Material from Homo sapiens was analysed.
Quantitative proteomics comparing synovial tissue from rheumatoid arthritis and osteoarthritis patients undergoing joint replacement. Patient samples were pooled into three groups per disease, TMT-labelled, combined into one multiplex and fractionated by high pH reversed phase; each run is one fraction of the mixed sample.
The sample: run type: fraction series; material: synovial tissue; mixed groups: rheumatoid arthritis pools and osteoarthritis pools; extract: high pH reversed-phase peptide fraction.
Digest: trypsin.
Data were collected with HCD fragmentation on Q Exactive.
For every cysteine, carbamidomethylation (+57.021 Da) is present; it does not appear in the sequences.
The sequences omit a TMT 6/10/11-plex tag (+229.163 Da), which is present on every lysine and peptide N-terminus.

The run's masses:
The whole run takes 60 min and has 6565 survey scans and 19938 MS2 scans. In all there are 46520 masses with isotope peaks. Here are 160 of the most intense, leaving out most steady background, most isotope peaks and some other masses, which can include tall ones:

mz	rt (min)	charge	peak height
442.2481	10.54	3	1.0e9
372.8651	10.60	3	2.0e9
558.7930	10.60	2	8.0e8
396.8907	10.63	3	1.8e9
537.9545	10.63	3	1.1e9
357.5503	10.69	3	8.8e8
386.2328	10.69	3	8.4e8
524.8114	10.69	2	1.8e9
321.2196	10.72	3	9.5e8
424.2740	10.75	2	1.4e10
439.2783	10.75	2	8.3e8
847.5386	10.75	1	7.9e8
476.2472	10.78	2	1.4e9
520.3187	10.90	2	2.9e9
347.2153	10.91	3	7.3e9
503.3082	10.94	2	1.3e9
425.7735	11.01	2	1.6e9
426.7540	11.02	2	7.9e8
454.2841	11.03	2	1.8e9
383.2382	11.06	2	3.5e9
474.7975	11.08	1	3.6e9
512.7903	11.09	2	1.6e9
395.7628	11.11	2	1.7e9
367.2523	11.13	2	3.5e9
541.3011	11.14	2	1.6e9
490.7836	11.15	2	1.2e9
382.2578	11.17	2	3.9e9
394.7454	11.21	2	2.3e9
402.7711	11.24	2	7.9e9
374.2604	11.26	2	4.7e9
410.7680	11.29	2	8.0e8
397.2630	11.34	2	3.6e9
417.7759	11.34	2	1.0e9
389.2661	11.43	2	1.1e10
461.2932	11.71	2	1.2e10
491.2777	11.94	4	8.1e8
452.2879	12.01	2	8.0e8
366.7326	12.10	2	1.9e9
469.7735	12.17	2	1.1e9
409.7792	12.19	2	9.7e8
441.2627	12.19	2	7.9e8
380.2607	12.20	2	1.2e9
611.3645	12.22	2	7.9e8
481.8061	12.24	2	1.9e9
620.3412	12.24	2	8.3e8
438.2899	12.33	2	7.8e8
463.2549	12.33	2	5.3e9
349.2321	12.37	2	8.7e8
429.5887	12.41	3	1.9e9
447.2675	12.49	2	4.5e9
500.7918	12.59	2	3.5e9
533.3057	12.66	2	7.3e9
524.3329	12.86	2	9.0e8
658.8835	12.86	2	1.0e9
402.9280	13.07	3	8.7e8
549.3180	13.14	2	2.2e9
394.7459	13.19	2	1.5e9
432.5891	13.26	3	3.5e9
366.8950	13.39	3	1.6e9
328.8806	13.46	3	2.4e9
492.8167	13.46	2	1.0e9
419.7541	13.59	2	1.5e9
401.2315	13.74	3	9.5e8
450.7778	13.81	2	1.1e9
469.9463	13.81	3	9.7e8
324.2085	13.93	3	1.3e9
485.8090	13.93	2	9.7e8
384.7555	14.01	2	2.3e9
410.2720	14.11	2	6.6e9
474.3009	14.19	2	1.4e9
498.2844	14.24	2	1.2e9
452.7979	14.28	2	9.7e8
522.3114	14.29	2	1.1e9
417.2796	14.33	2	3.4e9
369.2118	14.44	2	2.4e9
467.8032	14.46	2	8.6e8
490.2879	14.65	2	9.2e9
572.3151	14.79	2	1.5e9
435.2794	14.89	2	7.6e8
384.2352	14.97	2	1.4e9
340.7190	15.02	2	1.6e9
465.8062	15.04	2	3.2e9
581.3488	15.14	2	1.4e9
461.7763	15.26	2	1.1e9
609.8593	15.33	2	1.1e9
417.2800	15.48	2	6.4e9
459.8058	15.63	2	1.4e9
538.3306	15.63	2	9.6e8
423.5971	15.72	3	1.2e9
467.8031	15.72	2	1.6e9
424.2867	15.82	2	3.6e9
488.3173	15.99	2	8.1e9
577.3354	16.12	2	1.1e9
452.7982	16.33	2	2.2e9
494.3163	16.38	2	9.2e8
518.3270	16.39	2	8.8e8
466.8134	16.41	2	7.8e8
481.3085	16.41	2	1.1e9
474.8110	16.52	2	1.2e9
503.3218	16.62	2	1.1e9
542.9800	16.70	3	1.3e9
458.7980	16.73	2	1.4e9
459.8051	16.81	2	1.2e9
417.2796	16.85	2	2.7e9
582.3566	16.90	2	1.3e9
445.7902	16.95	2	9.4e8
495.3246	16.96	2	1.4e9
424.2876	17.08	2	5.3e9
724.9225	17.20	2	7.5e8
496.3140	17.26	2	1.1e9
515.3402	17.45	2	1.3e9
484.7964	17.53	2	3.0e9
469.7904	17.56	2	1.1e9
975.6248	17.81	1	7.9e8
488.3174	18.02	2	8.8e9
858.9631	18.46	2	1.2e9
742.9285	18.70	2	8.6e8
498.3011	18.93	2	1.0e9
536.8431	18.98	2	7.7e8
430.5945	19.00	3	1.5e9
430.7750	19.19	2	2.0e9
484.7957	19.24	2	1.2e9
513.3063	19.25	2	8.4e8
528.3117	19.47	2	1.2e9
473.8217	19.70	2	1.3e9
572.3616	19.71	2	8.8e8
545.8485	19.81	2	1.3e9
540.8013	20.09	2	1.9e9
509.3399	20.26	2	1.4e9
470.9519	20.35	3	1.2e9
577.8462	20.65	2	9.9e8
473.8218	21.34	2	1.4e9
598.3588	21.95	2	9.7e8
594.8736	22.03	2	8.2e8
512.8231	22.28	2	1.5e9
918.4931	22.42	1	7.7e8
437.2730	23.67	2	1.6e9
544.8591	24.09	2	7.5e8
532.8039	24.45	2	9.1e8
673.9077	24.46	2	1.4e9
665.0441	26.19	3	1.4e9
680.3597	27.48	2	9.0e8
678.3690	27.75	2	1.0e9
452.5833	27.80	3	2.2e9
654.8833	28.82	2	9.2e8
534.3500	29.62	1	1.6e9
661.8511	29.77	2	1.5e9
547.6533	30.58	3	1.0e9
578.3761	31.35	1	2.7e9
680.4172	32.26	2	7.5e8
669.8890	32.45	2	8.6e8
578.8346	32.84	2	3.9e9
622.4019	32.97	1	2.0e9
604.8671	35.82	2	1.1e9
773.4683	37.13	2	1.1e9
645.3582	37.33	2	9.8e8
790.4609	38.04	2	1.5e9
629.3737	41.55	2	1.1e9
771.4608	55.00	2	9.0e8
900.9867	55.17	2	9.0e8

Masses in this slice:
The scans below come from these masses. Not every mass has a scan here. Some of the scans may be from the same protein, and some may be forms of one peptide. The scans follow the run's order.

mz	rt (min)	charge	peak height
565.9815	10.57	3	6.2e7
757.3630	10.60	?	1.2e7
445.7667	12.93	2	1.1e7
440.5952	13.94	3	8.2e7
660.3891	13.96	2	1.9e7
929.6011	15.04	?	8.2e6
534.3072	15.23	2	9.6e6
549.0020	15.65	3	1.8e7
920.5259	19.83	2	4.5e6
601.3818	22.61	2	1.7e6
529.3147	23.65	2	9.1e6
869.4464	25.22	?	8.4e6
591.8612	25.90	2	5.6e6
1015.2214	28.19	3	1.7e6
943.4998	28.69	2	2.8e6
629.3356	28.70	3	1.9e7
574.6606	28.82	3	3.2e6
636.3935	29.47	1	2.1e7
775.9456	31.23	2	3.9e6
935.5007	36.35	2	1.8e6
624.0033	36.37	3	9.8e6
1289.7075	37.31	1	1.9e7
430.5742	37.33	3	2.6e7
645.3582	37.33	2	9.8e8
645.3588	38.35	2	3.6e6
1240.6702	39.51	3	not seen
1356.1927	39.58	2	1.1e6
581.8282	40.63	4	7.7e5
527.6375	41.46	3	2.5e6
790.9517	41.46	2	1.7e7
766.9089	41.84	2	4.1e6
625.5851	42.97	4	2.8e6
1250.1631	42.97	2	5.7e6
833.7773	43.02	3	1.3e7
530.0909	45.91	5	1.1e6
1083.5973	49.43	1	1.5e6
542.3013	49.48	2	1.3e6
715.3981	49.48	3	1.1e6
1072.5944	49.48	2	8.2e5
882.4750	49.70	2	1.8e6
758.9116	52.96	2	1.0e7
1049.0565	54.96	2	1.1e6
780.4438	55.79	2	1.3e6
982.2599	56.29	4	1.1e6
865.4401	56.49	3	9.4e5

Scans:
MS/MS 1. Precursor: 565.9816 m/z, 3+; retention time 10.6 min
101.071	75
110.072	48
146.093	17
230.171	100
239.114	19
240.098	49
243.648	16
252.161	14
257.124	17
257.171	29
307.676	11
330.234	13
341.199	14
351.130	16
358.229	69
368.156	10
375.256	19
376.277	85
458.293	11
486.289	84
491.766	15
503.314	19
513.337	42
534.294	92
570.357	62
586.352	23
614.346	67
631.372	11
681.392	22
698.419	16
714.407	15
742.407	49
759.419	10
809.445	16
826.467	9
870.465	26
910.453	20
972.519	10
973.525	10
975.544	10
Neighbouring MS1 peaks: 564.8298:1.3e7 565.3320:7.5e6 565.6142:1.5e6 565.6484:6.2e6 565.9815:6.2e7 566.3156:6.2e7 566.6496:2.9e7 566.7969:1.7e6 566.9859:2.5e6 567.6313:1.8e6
Fragment matches: 101.071 [immonium Q]; 110.072 [immonium H]; 230.171 [intact tag]; 257.124 [internal QQ]; 257.171 [y2^2]; 330.234 [a1]; 341.199 [y4-NH3^2]; 358.229 [b1]; 376.277 [y1]; 458.293 [a2]; 486.289 [b2]; 513.337 [y2]; 570.357 [y3]; 586.352 [a3]; 614.346 [b3]; 681.392 [y4-NH3]; 698.419 [y4]; 714.407 [a4]; 742.407 [b4]; 809.445 [y5-NH3]; 826.467 [y5]; 870.465 [b5]
Ranking:
- QQQQQQQGHK (99%)

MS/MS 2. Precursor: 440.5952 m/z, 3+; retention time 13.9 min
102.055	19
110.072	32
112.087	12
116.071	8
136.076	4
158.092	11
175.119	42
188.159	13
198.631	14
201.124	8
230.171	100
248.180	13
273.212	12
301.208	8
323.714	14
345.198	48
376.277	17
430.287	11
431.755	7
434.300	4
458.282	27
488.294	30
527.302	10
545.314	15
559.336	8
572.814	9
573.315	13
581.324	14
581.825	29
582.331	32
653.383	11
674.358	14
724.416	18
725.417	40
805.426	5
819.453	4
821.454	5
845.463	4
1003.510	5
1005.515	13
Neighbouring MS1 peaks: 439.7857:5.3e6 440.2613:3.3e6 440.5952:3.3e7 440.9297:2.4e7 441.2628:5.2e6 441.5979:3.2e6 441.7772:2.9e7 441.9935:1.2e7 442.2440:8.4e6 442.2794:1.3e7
Fragment matches: 102.055 [immonium E]; 112.087 [immonium R-NH3]; 158.092 [y1-NH3]; 175.119 [y1]; 230.171 [intact tag]; 323.714 [y3^2]; 345.198 [b1]; 430.287 [a2]; 431.755 [y5^2]; 458.282 [b2]; 488.294 [y6^2]; 527.302 [b3-H2O]; 545.314 [b3]; 674.358 [b4]; 845.463 [y5-NH3]
Ranking:
- DISENKR (95%)

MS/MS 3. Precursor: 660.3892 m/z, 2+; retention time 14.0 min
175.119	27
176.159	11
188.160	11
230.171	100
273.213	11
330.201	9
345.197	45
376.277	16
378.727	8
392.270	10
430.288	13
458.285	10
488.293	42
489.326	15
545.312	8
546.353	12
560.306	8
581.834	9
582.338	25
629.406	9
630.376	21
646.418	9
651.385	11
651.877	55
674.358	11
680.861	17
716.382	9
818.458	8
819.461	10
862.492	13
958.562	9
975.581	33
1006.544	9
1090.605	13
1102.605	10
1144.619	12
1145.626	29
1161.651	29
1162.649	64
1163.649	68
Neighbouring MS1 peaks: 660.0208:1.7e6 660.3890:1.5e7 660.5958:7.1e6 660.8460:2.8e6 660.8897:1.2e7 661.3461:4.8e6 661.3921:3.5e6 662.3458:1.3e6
Same neutral mass as scan 2, at another charge and at about the same time. Recurring here: scan 2's b1, b2, b3, b4, y1 and y6^2.
Fragment matches: 175.119 [y1]; 230.171 [intact tag]; 345.197 [b1]; 430.288 [a2]; 458.285 [b2]; 488.293 [y6^2]; 545.312 [b3]; 646.418 [y3]; 651.385 [parent-H2O^2]; 651.877 [parent-NH3^2]; 674.358 [b4]; 862.492 [y5]; 958.562 [y6-NH3]; 975.581 [y6]
Ranking:
- DISENKR (95%)

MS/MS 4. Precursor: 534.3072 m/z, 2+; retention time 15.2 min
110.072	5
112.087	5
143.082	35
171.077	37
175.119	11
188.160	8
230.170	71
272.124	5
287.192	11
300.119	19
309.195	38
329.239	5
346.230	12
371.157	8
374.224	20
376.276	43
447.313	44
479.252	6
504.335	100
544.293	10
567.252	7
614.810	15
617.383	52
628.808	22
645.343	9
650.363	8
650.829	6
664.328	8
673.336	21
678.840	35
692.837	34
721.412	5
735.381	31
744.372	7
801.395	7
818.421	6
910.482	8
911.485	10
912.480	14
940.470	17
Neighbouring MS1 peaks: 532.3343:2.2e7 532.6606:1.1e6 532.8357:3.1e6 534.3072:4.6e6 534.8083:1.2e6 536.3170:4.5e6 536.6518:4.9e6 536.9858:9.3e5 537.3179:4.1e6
Fragment matches: 112.087 [immonium R-NH3]; 175.119 [y1]; 230.170 [intact tag]; 329.239 [b1]; 650.363 [b4]; 721.412 [b5]
Ranking:
- VTYGATAR (90%)

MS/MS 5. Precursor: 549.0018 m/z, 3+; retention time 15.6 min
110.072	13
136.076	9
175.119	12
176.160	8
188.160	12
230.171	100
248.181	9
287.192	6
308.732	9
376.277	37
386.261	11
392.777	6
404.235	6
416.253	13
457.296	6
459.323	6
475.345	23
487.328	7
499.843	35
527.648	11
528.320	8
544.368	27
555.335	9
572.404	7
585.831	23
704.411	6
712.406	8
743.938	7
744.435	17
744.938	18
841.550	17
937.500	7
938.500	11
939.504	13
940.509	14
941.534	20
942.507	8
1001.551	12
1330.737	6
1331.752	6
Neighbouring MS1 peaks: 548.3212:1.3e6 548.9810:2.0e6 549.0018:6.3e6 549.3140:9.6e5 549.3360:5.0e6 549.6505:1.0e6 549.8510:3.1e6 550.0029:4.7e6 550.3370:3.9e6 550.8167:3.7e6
Fragment matches: 230.171 [intact tag]; 287.192 [b1]; 376.277 [y1]; 475.345 [y2]; 528.320 [b6^2]; 585.831 [b7^2]; 704.411 [y4]; 1001.551 [y7]
Ranking:
- GKPAENDVK (99%)

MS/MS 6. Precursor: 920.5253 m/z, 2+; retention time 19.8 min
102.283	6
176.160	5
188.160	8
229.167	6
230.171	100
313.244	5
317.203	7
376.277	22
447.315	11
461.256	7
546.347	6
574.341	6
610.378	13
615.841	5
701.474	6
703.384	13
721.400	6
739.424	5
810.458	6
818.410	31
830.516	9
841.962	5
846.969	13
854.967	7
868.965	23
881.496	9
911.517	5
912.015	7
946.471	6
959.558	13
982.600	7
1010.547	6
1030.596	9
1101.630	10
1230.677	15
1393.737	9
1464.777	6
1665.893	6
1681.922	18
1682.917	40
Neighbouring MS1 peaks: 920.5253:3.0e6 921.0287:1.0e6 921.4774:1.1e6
Fragment matches: 230.171 [intact tag]; 376.277 [y1]; 447.315 [y2]; 610.378 [y3]; 615.841 [b7^2]; 701.474 [b2]; 739.424 [y4]; 810.458 [y5]; 830.516 [b3]; 881.496 [y6]; 911.517 [parent-H2O^2]; 912.015 [parent-NH3^2]; 959.558 [b4]; 1010.547 [y7]; 1030.596 [b5]; 1101.630 [b6]; 1230.677 [b7]; 1393.737 [b8]; 1464.777 [b9]
Ranking:
- NKEEAAEYAK (99%)

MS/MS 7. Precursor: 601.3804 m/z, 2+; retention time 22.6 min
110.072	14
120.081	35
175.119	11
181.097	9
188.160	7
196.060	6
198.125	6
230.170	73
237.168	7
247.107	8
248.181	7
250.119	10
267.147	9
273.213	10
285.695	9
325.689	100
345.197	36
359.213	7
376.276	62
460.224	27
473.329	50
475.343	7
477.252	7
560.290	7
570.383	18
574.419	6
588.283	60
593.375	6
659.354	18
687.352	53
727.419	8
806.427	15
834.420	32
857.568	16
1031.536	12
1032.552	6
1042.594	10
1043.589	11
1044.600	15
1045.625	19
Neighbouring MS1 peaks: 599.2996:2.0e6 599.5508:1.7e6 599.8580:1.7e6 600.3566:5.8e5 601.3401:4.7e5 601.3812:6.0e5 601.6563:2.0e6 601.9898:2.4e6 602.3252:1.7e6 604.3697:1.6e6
Fragment matches: 230.170 [intact tag]; 359.213 [b1]; 376.276 [y1]; 475.343 [y2]; 727.419 [b5]
Ranking:
- EISPAVK (60%)

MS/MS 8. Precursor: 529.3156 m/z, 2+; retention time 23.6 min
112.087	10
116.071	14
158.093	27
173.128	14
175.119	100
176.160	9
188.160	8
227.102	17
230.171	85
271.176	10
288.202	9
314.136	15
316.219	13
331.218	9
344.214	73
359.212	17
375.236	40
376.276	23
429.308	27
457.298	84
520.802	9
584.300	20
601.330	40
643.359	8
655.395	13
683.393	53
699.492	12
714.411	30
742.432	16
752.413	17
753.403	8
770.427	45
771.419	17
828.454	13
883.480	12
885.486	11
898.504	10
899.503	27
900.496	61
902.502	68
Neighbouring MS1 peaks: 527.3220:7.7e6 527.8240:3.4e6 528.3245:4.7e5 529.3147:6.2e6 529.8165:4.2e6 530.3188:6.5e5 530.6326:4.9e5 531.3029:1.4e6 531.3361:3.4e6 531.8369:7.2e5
Fragment matches: 112.087 [immonium R-NH3]; 158.093 [y1-NH3]; 175.119 [y1]; 227.102 [internal PE]; 230.171 [intact tag]; 271.176 [y2-NH3]; 288.202 [y2]; 314.136 [internal PES]; 316.219 [a1]; 344.214 [b1]; 375.236 [y3]; 429.308 [a2]; 457.298 [b2]; 520.802 [parent-NH3^2]; 584.300 [y5-NH3]; 601.330 [y5]; 655.395 [a4]; 683.393 [b4]; 714.411 [y6]; 742.432 [a5]; 752.413 [b5-H2O]; 753.403 [b5-NH3]; 770.427 [b5]
Ranking:
- NLPESLR (95%)

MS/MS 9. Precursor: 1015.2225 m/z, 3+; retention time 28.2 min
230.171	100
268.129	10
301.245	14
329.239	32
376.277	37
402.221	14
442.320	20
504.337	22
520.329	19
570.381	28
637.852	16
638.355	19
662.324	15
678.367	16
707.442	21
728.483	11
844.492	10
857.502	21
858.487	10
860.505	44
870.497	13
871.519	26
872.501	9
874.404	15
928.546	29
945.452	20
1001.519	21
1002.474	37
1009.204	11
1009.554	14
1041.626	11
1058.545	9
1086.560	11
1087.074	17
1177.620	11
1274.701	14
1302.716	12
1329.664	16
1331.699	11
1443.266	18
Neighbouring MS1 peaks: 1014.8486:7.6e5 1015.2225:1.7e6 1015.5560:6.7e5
Fragment matches: 230.171 [intact tag]; 301.245 [a1]; 329.239 [b1]; 376.277 [y1]; 442.320 [b2]; 504.337 [y2]; 570.381 [b3]; 707.442 [b4]; 857.502 [y12^2]; 870.497 [b5]; 871.519 [y6]; 928.546 [y7]; 1001.519 [b13^2]; 1009.204 [parent-NH3^3]; 1041.626 [y8]; 1086.560 [b15^2]; 1087.074 [y16^2]; 1329.664 [b9]
Ranking:
- VLQHYQESDKGEELGPGNVQK isolated at M+1 (99%)

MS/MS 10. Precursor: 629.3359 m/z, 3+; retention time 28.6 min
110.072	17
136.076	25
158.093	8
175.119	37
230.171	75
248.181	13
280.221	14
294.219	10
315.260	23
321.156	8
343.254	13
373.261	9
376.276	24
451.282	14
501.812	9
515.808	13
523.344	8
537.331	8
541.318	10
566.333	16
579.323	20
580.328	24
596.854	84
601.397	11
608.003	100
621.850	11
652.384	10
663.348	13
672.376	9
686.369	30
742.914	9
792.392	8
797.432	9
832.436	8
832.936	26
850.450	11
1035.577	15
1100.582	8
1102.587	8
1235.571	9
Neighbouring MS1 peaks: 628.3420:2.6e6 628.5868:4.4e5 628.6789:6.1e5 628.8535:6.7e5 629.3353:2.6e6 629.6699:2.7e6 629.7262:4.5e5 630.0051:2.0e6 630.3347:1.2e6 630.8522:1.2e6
Fragment matches: 136.076 [immonium Y]; 158.093 [y1-NH3]; 175.119 [y1]; 230.171 [intact tag]; 294.219 [b1^2]; 321.156 [y2-NH3]; 451.282 [b3^2]; 515.808 [b4^2]; 580.328 [b5^2]; 608.003 [parent-CH4SO^3]; 663.348 [y5-CH4SO]; 792.392 [y6-CH4SO]; 1235.571 [y9-CH4SO]
Ranking:
- KWQEEM[Oxidation]ELYR (99%)

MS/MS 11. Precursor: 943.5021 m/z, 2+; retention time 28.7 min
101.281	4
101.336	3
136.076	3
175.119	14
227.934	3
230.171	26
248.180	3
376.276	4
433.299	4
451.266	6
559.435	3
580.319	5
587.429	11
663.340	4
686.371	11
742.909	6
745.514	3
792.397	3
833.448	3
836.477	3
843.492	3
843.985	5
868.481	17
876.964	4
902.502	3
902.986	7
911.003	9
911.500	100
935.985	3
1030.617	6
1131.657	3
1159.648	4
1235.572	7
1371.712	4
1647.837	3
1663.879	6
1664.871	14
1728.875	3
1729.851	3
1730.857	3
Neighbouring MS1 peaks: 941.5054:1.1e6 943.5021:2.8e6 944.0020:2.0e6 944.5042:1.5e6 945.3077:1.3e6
Fragment matches: 136.076 [immonium Y]; 175.119 [y1]; 230.171 [intact tag]; 451.266 [y3]; 559.435 [a1]; 580.319 [y4]; 587.429 [b1]; 745.514 [a2]; 911.500 [parent-CH4SO^2]; 1030.617 [b4]; 1131.657 [a5]; 1159.648 [b5]; 1235.572 [y9-CH4SO]
Ranking:
- KWQEEM[Oxidation]ELYR (99%)

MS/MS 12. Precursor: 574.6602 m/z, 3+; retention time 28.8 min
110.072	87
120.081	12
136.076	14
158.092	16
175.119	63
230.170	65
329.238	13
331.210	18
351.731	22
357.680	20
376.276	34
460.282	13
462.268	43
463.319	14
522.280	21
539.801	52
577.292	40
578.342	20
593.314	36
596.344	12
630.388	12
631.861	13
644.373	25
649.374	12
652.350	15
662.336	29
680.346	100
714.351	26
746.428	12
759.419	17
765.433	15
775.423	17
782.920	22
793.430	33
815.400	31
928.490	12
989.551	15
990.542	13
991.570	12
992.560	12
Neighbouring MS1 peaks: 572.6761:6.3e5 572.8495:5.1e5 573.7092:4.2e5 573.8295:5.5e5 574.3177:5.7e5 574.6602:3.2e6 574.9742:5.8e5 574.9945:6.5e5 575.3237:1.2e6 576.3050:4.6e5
Fragment matches: 120.081 [immonium F]; 158.092 [y1-NH3]; 175.119 [y1]; 230.170 [intact tag]; 331.210 [y3]; 351.731 [b2^2]; 539.801 [b5^2]; 596.344 [b6^2]; 631.861 [b7^2]; 644.373 [y6]
Ranking:
- KDNFDIAEGVR (99%)
Probably mixed in: YEASILTHDSSIR, charge 3, m/z 574.31; its peaks: 462.268 [y4]; 522.280 [b2]; 577.292 [y5]; 593.314 [b3]; 680.346 [b4]; 714.351 [y6]; 793.430 [b5]; 815.400 [y7]; 928.490 [y8]

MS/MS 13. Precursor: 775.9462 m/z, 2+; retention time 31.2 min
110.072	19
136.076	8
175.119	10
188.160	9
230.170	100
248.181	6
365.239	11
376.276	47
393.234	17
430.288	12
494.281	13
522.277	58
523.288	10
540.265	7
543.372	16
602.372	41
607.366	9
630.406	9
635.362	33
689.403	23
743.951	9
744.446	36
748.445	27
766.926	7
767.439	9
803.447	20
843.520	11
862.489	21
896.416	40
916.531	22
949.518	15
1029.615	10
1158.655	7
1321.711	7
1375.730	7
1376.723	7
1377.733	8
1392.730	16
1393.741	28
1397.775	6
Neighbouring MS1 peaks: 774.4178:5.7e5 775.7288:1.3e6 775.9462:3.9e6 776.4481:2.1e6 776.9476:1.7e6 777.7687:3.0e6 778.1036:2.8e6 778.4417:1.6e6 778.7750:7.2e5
Fragment matches: 136.076 [immonium Y]; 230.170 [intact tag]; 365.239 [a1]; 376.276 [y1]; 393.234 [b1]; 494.281 [a2]; 522.277 [b2]; 602.372 [y3]; 607.366 [a3]; 635.362 [b3]; 689.403 [y4]; 748.445 [b4]; 767.439 [parent-NH3^2]; 803.447 [y5]; 862.489 [b5]; 916.531 [y6]; 949.518 [b6]; 1029.615 [y7]; 1158.655 [y8]
Ranking:
- YEILNSPEK (99%)

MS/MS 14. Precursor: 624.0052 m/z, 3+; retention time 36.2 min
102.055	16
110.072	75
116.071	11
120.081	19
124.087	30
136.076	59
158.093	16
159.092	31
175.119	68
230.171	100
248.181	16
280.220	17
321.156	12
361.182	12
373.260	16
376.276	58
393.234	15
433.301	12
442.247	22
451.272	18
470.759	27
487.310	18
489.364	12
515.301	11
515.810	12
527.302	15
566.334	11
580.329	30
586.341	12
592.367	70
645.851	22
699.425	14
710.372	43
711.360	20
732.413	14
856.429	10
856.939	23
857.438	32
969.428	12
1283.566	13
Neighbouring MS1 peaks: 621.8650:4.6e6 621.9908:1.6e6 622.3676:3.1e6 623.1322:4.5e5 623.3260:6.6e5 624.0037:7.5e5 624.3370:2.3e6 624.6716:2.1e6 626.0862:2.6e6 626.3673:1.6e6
Relative to scan 10, the neutral mass is about 15.99 Da lighter. Recurring here: that scan's b4^2, b5^2 and y1.
Fragment matches: 102.055 [immonium E]; 136.076 [immonium Y]; 158.093 [y1-NH3]; 159.092 [immonium W]; 175.119 [y1]; 230.171 [intact tag]; 321.156 [y2-NH3]; 451.272 [y3]; 515.810 [b4^2]; 580.329 [b5^2]; 645.851 [b6^2]; 710.372 [b7^2]; 711.360 [y5]; 969.428 [y7]; 1283.566 [y9]
Ranking:
- KWQEEMELYR (99%)

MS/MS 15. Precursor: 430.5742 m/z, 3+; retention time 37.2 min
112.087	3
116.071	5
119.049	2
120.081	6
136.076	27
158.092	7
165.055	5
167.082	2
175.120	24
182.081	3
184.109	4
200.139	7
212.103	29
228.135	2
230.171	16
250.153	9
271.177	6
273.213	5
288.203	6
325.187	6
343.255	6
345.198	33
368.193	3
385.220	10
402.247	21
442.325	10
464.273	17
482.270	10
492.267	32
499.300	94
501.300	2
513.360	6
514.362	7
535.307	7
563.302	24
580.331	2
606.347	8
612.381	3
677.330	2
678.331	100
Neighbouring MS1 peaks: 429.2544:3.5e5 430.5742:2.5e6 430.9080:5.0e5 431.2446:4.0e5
Fragment matches: 112.087 [immonium R-NH3]; 120.081 [immonium F]; 158.092 [y1-NH3]; 175.120 [y1]; 184.109 [internal PN-CO]; 200.139 [internal NL-CO]; 212.103 [internal PN]; 228.135 [internal NL]; 230.171 [intact tag]; 250.153 [y4^2]; 271.177 [y2-NH3]; 288.203 [y2]; 325.187 [internal IPN]; 345.198 [b1]; 385.220 [y3-NH3]; 402.247 [y3]; 464.273 [a2]; 482.270 [y4-NH3]; 492.267 [b2]; 499.300 [y4]; 535.307 [a3]; 563.302 [b3]; 612.381 [y5]; 678.331 [b4]
Ranking:
- DFADIPNLR (99%)

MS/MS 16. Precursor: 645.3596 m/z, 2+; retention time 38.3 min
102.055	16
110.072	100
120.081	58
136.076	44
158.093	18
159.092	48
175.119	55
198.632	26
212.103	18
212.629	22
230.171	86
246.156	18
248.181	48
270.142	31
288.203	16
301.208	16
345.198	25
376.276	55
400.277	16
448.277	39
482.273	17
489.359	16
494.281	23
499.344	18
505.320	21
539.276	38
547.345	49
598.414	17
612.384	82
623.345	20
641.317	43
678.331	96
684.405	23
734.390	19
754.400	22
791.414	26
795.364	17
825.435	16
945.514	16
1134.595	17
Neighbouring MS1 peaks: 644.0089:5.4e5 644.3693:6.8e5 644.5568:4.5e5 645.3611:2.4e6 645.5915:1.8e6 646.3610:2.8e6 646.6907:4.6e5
Same neutral mass as scan 15, in a different charge state. The peaks in common include that scan's b1, b4, y1, y2 and y5.
Fragment matches: 120.081 [immonium F]; 158.093 [y1-NH3]; 175.119 [y1]; 230.171 [intact tag]; 288.203 [y2]; 345.198 [b1]; 482.273 [y4-NH3]; 612.384 [y5]; 678.331 [b4]; 791.414 [b5]; 945.514 [y8]
Ranking:
- DFADIPNLR (99%)

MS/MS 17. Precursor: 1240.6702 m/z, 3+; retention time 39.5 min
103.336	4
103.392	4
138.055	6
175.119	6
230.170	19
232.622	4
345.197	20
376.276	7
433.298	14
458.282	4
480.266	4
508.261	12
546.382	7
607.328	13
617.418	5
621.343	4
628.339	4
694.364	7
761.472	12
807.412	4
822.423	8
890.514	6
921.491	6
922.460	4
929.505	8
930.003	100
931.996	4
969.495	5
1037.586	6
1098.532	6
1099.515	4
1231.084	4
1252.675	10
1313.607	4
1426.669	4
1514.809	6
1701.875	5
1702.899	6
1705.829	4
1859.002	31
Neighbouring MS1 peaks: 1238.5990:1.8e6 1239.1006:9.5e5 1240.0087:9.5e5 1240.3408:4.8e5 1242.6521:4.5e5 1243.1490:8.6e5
Fragment matches: 230.170 [intact tag]; 345.197 [b1]; 376.276 [y1]; 433.298 [y2]; 458.282 [b2]; 546.382 [y3]; 617.418 [y4]; 761.472 [y6]; 890.514 [y7]; 1037.586 [y8]; 1252.675 [y10]; 1514.809 [y12]
Ranking:
- DLATVYVDVLKDSGRDYVSQFEGSALGK (90%)

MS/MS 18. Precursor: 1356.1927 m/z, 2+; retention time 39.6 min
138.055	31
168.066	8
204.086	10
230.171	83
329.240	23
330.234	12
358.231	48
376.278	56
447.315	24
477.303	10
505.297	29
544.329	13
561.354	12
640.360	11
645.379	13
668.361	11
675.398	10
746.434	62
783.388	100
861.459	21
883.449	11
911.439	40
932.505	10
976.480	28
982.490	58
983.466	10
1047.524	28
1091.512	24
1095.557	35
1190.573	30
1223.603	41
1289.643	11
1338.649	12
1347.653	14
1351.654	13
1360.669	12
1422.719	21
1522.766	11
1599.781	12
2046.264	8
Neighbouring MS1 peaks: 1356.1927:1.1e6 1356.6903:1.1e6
Fragment matches: 230.171 [intact tag]; 330.234 [a1]; 358.231 [b1]; 376.278 [y1]; 447.315 [y2]; 477.303 [a2]; 505.297 [b2]; 544.329 [y3-NH3]; 561.354 [y3]; 640.360 [a3]; 668.361 [b3]; 675.398 [y4]; 746.434 [y5]; 783.388 [b4]; 861.459 [y6]; 883.449 [a5]; 911.439 [b5]; 976.480 [y7]; 982.490 [b6]; 1091.512 [y8]; 1095.557 [b7]; 1190.573 [y9]; 1223.603 [b8]; 1289.643 [y10]; 1347.653 [parent-NH3^2]; 1360.669 [y11]; 1422.719 [b10]; 1599.781 [y13-NH3]
Ranking:
- QFYDQALQQAVVDDDANNAK (99%)

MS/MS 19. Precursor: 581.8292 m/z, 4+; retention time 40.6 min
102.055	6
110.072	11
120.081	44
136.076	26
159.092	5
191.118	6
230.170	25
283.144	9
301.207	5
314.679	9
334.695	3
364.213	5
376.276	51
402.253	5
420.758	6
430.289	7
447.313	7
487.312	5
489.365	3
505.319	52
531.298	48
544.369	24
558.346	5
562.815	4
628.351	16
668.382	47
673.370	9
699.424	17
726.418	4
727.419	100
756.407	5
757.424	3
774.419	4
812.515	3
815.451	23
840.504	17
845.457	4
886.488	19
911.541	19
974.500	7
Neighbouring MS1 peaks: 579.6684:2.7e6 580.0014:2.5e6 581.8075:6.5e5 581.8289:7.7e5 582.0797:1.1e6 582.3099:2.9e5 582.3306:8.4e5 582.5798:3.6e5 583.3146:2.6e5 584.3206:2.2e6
Fragment matches: 102.055 [immonium E]; 110.072 [immonium H]; 230.170 [intact tag]; 376.276 [y1]; 430.289 [b2]; 447.313 [y2]; 544.369 [y3]; 558.346 [b3]; 562.815 [y8^2]; 673.370 [b4]; 756.407 [b5-H2O]; 774.419 [b5]; 845.457 [b6]; 974.500 [b7]
Ranking:
- SLQDTAELLSLENHPAK (99%)

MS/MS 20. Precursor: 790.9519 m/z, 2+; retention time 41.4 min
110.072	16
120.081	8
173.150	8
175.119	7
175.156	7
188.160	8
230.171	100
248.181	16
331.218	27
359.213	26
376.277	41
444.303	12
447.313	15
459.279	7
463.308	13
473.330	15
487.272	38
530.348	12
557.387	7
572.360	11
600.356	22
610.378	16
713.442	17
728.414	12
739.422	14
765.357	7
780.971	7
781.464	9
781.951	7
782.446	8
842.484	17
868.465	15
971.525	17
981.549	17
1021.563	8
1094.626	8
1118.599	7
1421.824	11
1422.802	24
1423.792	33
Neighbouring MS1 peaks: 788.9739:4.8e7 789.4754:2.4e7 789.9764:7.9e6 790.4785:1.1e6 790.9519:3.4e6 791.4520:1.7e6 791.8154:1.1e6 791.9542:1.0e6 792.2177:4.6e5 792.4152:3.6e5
Fragment matches: 120.081 [immonium F]; 230.171 [intact tag]; 331.218 [a1]; 359.213 [b1]; 376.277 [y1]; 459.279 [a2]; 463.308 [y2]; 487.272 [b2]; 572.360 [a3]; 600.356 [b3]; 610.378 [y3]; 713.442 [b4]; 739.422 [y4]; 781.951 [parent-H2O^2]; 782.446 [parent-NH3^2]; 842.484 [b5]; 868.465 [y5]; 971.525 [b6]; 981.549 [y6]; 1094.626 [y7]; 1118.599 [b7]
Ranking:
- EQILEEFSK (99%)

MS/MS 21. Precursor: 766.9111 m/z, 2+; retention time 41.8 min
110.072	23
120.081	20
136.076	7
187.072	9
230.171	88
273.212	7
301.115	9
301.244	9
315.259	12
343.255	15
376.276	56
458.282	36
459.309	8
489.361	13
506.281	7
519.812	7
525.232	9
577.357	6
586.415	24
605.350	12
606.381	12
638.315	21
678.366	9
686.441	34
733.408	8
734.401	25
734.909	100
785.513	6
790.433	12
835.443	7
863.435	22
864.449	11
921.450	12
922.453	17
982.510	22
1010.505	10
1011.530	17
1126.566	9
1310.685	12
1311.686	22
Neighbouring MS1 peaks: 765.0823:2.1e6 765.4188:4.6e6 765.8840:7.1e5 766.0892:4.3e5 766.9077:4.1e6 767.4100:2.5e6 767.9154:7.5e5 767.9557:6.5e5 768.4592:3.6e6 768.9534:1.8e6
Fragment matches: 120.081 [immonium F]; 230.171 [intact tag]; 315.259 [a1]; 343.255 [b1]; 376.276 [y1]; 458.282 [b2]; 506.281 [y2-NH3]; 577.357 [a3]; 605.350 [b3]; 606.381 [y3-CH4SO]; 734.909 [parent-CH4SO^2]; 835.443 [a5]; 863.435 [b5]; 982.510 [a6]; 1010.505 [b6]; 1011.530 [y6-CH4SO]; 1126.566 [y7-CH4SO]
Ranking:
- LDFEEFM[Oxidation]K (99%)

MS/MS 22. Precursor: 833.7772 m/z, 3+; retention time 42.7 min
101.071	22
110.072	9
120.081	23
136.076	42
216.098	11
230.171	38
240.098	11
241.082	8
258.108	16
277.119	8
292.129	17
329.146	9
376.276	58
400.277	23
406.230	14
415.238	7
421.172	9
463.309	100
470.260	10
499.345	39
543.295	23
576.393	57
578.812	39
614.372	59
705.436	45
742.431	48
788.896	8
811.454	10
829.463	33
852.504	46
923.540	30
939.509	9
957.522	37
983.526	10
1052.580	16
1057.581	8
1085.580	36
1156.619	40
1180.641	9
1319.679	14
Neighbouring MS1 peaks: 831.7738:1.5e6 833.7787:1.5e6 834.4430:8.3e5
Fragment matches: 101.071 [immonium Q]; 120.081 [immonium F]; 136.076 [immonium Y]; 216.098 [internal QS]; 230.171 [intact tag]; 240.098 [internal QE-H2O]; 258.108 [internal QE]; 277.119 [internal FE]; 292.129 [internal YQ]; 329.146 [internal QEA]; 376.276 [y1]; 400.277 [b2]; 421.172 [internal YQE]; 463.309 [y2]; 499.345 [b3]; 576.393 [y3]; 614.372 [b4]; 705.436 [y4]; 742.431 [b5]; 811.454 [b6-H2O]; 829.463 [b6]; 852.504 [y5]; 923.540 [y6]; 939.509 [b7-H2O]; 957.522 [b7]; 1052.580 [y7]; 1057.581 [a8]; 1085.580 [b8]; 1156.619 [b9]; 1180.641 [y8]; 1319.679 [b10]
Ranking:
- GIVDQSQQAYQEAFEISK (99%)

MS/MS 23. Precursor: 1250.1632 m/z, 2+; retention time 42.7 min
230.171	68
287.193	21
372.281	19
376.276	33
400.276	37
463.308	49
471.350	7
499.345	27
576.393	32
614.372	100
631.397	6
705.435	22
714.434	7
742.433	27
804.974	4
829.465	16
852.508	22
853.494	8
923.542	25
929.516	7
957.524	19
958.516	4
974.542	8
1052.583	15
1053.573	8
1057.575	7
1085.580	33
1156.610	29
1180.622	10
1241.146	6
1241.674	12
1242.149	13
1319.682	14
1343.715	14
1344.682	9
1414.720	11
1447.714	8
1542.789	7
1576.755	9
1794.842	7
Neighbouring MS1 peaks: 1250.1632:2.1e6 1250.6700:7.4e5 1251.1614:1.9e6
Same neutral mass as scan 22, at another charge and at about the same time. Shared peaks include that scan's b10, y1, y2, y3, y4, y5, y6 and y7.
Fragment matches: 230.171 [intact tag]; 287.193 [b1]; 372.281 [a2]; 376.276 [y1]; 400.276 [b2]; 463.308 [y2]; 471.350 [a3]; 499.345 [b3]; 576.393 [y3]; 614.372 [b4]; 705.435 [y4]; 714.434 [a5]; 742.433 [b5]; 829.465 [b6]; 852.508 [y5]; 923.542 [y6]; 957.524 [b7]; 1052.583 [y7]; 1085.580 [b8]; 1156.610 [b9]; 1241.146 [parent-H2O^2]; 1319.682 [b10]; 1343.715 [y9]; 1542.789 [y11]
Ranking:
- GIVDQSQQAYQEAFEISK (99%)

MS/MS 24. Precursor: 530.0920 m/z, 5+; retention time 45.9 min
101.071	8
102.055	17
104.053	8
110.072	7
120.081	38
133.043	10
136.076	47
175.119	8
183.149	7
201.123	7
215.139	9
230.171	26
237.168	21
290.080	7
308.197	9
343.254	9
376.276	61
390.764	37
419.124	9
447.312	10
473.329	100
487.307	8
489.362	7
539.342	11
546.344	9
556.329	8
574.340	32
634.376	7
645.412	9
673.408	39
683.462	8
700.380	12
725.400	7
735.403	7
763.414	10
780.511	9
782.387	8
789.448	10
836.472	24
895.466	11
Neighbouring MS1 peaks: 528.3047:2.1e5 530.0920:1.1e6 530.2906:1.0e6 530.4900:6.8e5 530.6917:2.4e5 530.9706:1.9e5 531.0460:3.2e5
Fragment matches: 102.055 [immonium E]; 133.043 [immonium C(cam)]; 136.076 [immonium Y]; 230.171 [intact tag]; 237.168 [y2^2]; 290.080 [internal CE]; 308.197 [internal PPL]; 343.254 [b1]; 376.276 [y1]; 390.764 [y5^2]; 419.124 [internal CEE]; 473.329 [y2]; 487.307 [b3]; 546.344 [a4]; 556.329 [b4-H2O]; 574.340 [b4]; 645.412 [a5]; 673.408 [b5]; 683.462 [y4]; 780.511 [y5]; 836.472 [b6]
Ranking:
- LSGSVYCEEVDIDAVPPLPK (90%)

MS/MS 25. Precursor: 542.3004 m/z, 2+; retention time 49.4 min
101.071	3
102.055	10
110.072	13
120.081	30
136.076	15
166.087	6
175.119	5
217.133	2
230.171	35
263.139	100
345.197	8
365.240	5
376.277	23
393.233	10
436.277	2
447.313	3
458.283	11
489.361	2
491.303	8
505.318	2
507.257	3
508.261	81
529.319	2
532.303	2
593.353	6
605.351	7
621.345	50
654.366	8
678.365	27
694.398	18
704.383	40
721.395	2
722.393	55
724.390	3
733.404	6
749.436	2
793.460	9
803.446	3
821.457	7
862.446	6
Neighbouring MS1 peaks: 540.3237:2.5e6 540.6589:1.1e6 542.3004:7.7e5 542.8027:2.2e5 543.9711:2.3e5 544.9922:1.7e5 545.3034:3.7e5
Fragment matches: 120.081 [immonium F]; 136.076 [immonium Y]; 166.087 [y1]; 230.171 [intact tag]; 263.139 [y2]; 365.240 [a1]; 393.233 [b1]; 508.261 [b2]; 593.353 [a3]; 621.345 [b3]; 694.398 [a4]; 704.383 [b4-H2O]; 722.393 [b4]; 803.446 [b5-H2O]; 821.457 [b5]
Ranking:
- YDLTVPF (99%)

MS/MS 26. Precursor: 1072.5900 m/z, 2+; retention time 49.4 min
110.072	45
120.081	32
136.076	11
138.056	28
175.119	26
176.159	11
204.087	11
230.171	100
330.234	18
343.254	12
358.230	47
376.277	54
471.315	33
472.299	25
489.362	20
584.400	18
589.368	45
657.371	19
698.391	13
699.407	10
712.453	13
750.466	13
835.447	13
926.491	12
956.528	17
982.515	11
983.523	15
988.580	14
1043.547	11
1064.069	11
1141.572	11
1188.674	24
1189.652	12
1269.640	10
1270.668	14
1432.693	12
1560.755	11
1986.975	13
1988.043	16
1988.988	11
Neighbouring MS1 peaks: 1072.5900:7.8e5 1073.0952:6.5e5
Fragment matches: 175.119 [y1]; 230.171 [intact tag]; 330.234 [a1]; 358.230 [b1]; 471.315 [b2]; 584.400 [b3]; 589.368 [y5]; 712.453 [b4]; 956.528 [b6]; 1043.547 [b7]; 1064.069 [parent-NH3^2]; 1188.674 [y11]
Ranking:
- QLLQEDSLNVADLTSLR (99%)

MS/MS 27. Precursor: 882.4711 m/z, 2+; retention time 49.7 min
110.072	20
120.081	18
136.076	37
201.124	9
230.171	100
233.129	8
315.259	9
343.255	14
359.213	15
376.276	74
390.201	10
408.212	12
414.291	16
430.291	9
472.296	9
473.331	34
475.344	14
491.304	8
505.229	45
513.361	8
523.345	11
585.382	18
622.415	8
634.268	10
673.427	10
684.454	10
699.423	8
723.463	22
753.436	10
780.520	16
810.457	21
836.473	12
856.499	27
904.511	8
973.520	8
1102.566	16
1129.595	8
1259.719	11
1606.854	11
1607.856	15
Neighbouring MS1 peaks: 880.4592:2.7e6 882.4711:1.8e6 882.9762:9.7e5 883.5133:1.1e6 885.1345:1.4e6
Fragment matches: 230.171 [intact tag]; 376.276 [y1]; 390.201 [b1]; 491.304 [y2]; 505.229 [b2]; 634.268 [b3]; 904.511 [y5]; 1259.719 [y8]
Ranking:
- CN[Deamidated]EIINWLDK (99%)

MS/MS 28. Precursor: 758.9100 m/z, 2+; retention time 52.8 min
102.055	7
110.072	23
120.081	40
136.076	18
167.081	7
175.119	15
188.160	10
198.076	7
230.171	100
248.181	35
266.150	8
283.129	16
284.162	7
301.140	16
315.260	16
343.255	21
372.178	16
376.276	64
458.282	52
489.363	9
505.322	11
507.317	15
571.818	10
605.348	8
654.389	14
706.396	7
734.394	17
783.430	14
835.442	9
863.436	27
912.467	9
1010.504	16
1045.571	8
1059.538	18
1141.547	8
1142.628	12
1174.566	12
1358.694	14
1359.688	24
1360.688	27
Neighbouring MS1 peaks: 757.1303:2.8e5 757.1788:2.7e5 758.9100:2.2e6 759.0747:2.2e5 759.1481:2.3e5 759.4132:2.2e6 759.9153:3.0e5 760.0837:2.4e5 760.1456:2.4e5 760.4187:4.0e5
Against scan 21, this peptide measures about 16.00 Da lighter. Shared peaks include that scan's b1, b2, b3, b5, b6 and y1.
Fragment matches: 102.055 [immonium E]; 120.081 [immonium F]; 230.171 [intact tag]; 315.260 [a1]; 343.255 [b1]; 376.276 [y1]; 458.282 [b2]; 507.317 [y2]; 605.348 [b3]; 654.389 [y3]; 706.396 [a4]; 734.394 [b4]; 783.430 [y4]; 835.442 [a5]; 863.436 [b5]; 912.467 [y5]; 1010.504 [b6]; 1059.538 [y6]; 1141.547 [b7]; 1174.566 [y7]
Ranking:
- LDFEEFMK (99%)

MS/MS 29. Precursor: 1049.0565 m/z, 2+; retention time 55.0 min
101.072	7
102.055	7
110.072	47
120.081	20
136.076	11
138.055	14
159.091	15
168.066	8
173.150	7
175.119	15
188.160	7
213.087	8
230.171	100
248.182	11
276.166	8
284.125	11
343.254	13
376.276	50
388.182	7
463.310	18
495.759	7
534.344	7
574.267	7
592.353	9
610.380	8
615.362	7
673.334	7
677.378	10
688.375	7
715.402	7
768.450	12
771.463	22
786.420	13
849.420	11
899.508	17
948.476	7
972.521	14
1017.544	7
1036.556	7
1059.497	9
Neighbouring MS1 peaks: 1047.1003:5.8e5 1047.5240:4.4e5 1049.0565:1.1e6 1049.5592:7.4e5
Fragment matches: 102.055 [immonium E]; 120.081 [immonium F]; 230.171 [intact tag]; 376.276 [y1]; 463.310 [y2]; 610.380 [y3]; 615.362 [b4]; 768.450 [y5]; 972.521 [b7]
Ranking:
- TGNLIEDIEDGTFSK (85%)

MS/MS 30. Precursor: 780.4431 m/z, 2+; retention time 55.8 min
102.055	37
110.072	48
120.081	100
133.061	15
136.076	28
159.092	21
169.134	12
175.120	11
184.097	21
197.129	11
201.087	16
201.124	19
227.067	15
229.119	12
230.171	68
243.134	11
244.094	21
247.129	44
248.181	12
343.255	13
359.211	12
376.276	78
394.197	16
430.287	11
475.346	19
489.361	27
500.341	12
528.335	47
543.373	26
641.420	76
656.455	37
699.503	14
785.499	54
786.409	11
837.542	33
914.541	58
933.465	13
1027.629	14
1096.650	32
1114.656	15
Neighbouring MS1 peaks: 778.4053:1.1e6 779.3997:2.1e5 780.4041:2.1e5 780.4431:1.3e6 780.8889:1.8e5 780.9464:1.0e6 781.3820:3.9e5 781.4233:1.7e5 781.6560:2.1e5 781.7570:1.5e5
Fragment matches: 102.055 [immonium E]; 133.061 [y1]; 230.171 [intact tag]; 244.094 [y2-H2O]; 343.255 [b1]; 430.287 [b2]; 543.373 [b3]; 656.455 [b4]; 785.499 [b5]; 914.541 [b6]; 1027.629 [b7]; 1096.650 [b8-H2O]; 1114.656 [b8]
Ranking:
- LSLLEELSLAEN (99%)

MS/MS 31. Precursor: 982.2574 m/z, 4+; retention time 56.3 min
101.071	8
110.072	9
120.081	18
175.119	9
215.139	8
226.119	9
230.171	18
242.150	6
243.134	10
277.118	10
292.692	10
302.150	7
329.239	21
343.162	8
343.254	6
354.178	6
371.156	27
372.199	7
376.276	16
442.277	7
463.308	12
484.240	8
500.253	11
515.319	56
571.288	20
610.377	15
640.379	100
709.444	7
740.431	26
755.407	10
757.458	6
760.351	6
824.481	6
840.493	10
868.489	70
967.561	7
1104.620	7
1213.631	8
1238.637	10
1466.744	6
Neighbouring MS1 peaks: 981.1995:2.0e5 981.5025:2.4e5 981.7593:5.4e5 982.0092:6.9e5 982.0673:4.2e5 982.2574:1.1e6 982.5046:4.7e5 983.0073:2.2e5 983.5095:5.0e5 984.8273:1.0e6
Fragment matches: no ion series assigned
Ranking: not identified

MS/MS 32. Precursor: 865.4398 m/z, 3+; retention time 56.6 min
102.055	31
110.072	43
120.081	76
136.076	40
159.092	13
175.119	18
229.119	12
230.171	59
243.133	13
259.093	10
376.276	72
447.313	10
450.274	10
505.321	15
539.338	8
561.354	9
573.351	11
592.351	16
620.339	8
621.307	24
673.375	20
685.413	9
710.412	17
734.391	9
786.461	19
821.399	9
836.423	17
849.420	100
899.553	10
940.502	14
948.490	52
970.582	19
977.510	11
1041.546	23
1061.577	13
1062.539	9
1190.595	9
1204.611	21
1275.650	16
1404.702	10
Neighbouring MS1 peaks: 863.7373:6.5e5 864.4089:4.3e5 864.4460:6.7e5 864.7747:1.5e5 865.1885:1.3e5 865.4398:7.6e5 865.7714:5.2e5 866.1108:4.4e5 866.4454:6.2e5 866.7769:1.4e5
Fragment matches: 102.055 [immonium E]; 110.072 [immonium H]; 120.081 [immonium F]; 136.076 [immonium Y]; 159.092 [immonium W]; 175.119 [y1]; 229.119 [internal LD]; 230.171 [intact tag]; 243.133 [internal EL]; 259.093 [internal EE]; 573.351 [y4]; 621.307 [b3]; 710.412 [y5]; 734.391 [b4]; 849.420 [b5]; 940.502 [y7]; 948.490 [b6]; 1041.546 [y8]; 1061.577 [b7]; 1204.611 [y9]; 1275.650 [y10]; 1404.702 [y11]
Ranking:
- DFELDVLEEAYTTEHWLVR (99%)
Probably mixed in: SLQDIIAILGM[Oxidation]DELSEEDK, charge 3, m/z 865.13; its peaks: 376.276 [y1]; 673.375 [b4]; 786.461 [b5]; 836.423 [y5]; 970.582 [b7]

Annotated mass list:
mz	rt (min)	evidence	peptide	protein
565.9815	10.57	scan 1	QQQQQQQGHK	NUCB1
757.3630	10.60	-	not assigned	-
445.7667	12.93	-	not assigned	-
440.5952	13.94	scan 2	DISENKR	HSPA8 (or a close relative)
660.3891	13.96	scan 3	DISENKR	HSPA8 (or a close relative)
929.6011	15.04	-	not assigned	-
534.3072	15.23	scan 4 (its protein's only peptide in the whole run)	VTYGATAR	CSPG4 (rests on one peptide)
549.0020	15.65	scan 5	GKPAENDVK	UBLCP1
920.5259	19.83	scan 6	NKEEAAEYAK	RPS6
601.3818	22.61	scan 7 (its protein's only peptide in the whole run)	EISPAVK (uncertain)	POLE, if the peptide is right (rests on one peptide)
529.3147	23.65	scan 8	NLPESLR	OGN (or a close relative)
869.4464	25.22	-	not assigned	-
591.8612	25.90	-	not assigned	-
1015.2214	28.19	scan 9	VLQHYQESDKGEELGPGNVQK isolated at M+1	MTCH2
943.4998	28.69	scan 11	KWQEEM[Oxidation]ELYR	APOA1
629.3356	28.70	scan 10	KWQEEM[Oxidation]ELYR	APOA1
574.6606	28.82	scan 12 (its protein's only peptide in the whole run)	KDNFDIAEGVR	OAS2 (rests on one peptide)
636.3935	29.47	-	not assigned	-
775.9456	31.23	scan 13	YEILNSPEK	YWHAZ (or a close relative)
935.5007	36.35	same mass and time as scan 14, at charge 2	KWQEEMELYR	APOA1
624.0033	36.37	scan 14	KWQEEMELYR	APOA1
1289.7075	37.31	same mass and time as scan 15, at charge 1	DFADIPNLR	OGN
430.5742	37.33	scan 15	DFADIPNLR	OGN
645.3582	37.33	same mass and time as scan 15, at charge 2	DFADIPNLR	OGN
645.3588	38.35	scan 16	DFADIPNLR	OGN
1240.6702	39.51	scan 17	DLATVYVDVLKDSGRDYVSQFEGSALGK	APOA1
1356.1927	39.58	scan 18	QFYDQALQQAVVDDDANNAK	CD81
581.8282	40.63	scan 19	SLQDTAELLSLENHPAK	MACF1
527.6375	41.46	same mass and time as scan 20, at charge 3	EQILEEFSK	SYNCRIP
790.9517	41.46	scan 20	EQILEEFSK	SYNCRIP
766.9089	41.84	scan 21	LDFEEFM[Oxidation]K	SLC25A24
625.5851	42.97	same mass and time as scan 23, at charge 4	GIVDQSQQAYQEAFEISK	YWHAZ
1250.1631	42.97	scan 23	GIVDQSQQAYQEAFEISK	YWHAZ
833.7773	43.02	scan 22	GIVDQSQQAYQEAFEISK	YWHAZ
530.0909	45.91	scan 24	LSGSVYCEEVDIDAVPPLPK	OGN
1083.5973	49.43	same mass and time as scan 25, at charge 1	YDLTVPF	HARS1 (or a close relative)
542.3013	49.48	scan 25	YDLTVPF	HARS1 (or a close relative)
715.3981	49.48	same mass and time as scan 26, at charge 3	QLLQEDSLNVADLTSLR	PSME2
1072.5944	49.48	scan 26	QLLQEDSLNVADLTSLR	PSME2
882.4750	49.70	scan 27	CN[Deamidated]EIINWLDK	HSPA8
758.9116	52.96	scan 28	LDFEEFMK	SLC25A24
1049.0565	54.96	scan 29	TGNLIEDIEDGTFSK	OGN
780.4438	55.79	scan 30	LSLLEELSLAEN	OGN
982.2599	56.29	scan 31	not assigned	-
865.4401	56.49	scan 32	DFELDVLEEAYTTEHWLVR	STT3A

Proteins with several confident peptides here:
- Scans 2, 3 and 27: 2 peptides of Heat shock cognate 71 kDa protein (HSPA8, P11142). These scans cover residues 252-258 and 574-583 of its 646 residues. 1 of the peptides could also come from a close relative.
- Scans 8, 15, 16, 24, 29 and 30: 5 peptides of Mimecan (OGN, P20774). These scans cover residues 100-119, 138-146, 151-177 and 231-237 of its 298 residues. 1 of the peptides could also come from a close relative.
- Scans 10, 11, 14 and 17: 2 peptides of Apolipoprotein A-I (APOA1, P02647). These scans cover residues 37-64 and 131-140 of its 267 residues.
- Scans 13, 22 and 23: 2 peptides of 14-3-3 protein zeta/delta (YWHAZ, P63104). These scans cover residues 140-157 and 179-187 of its 245 residues. 1 of the peptides could also come from a close relative.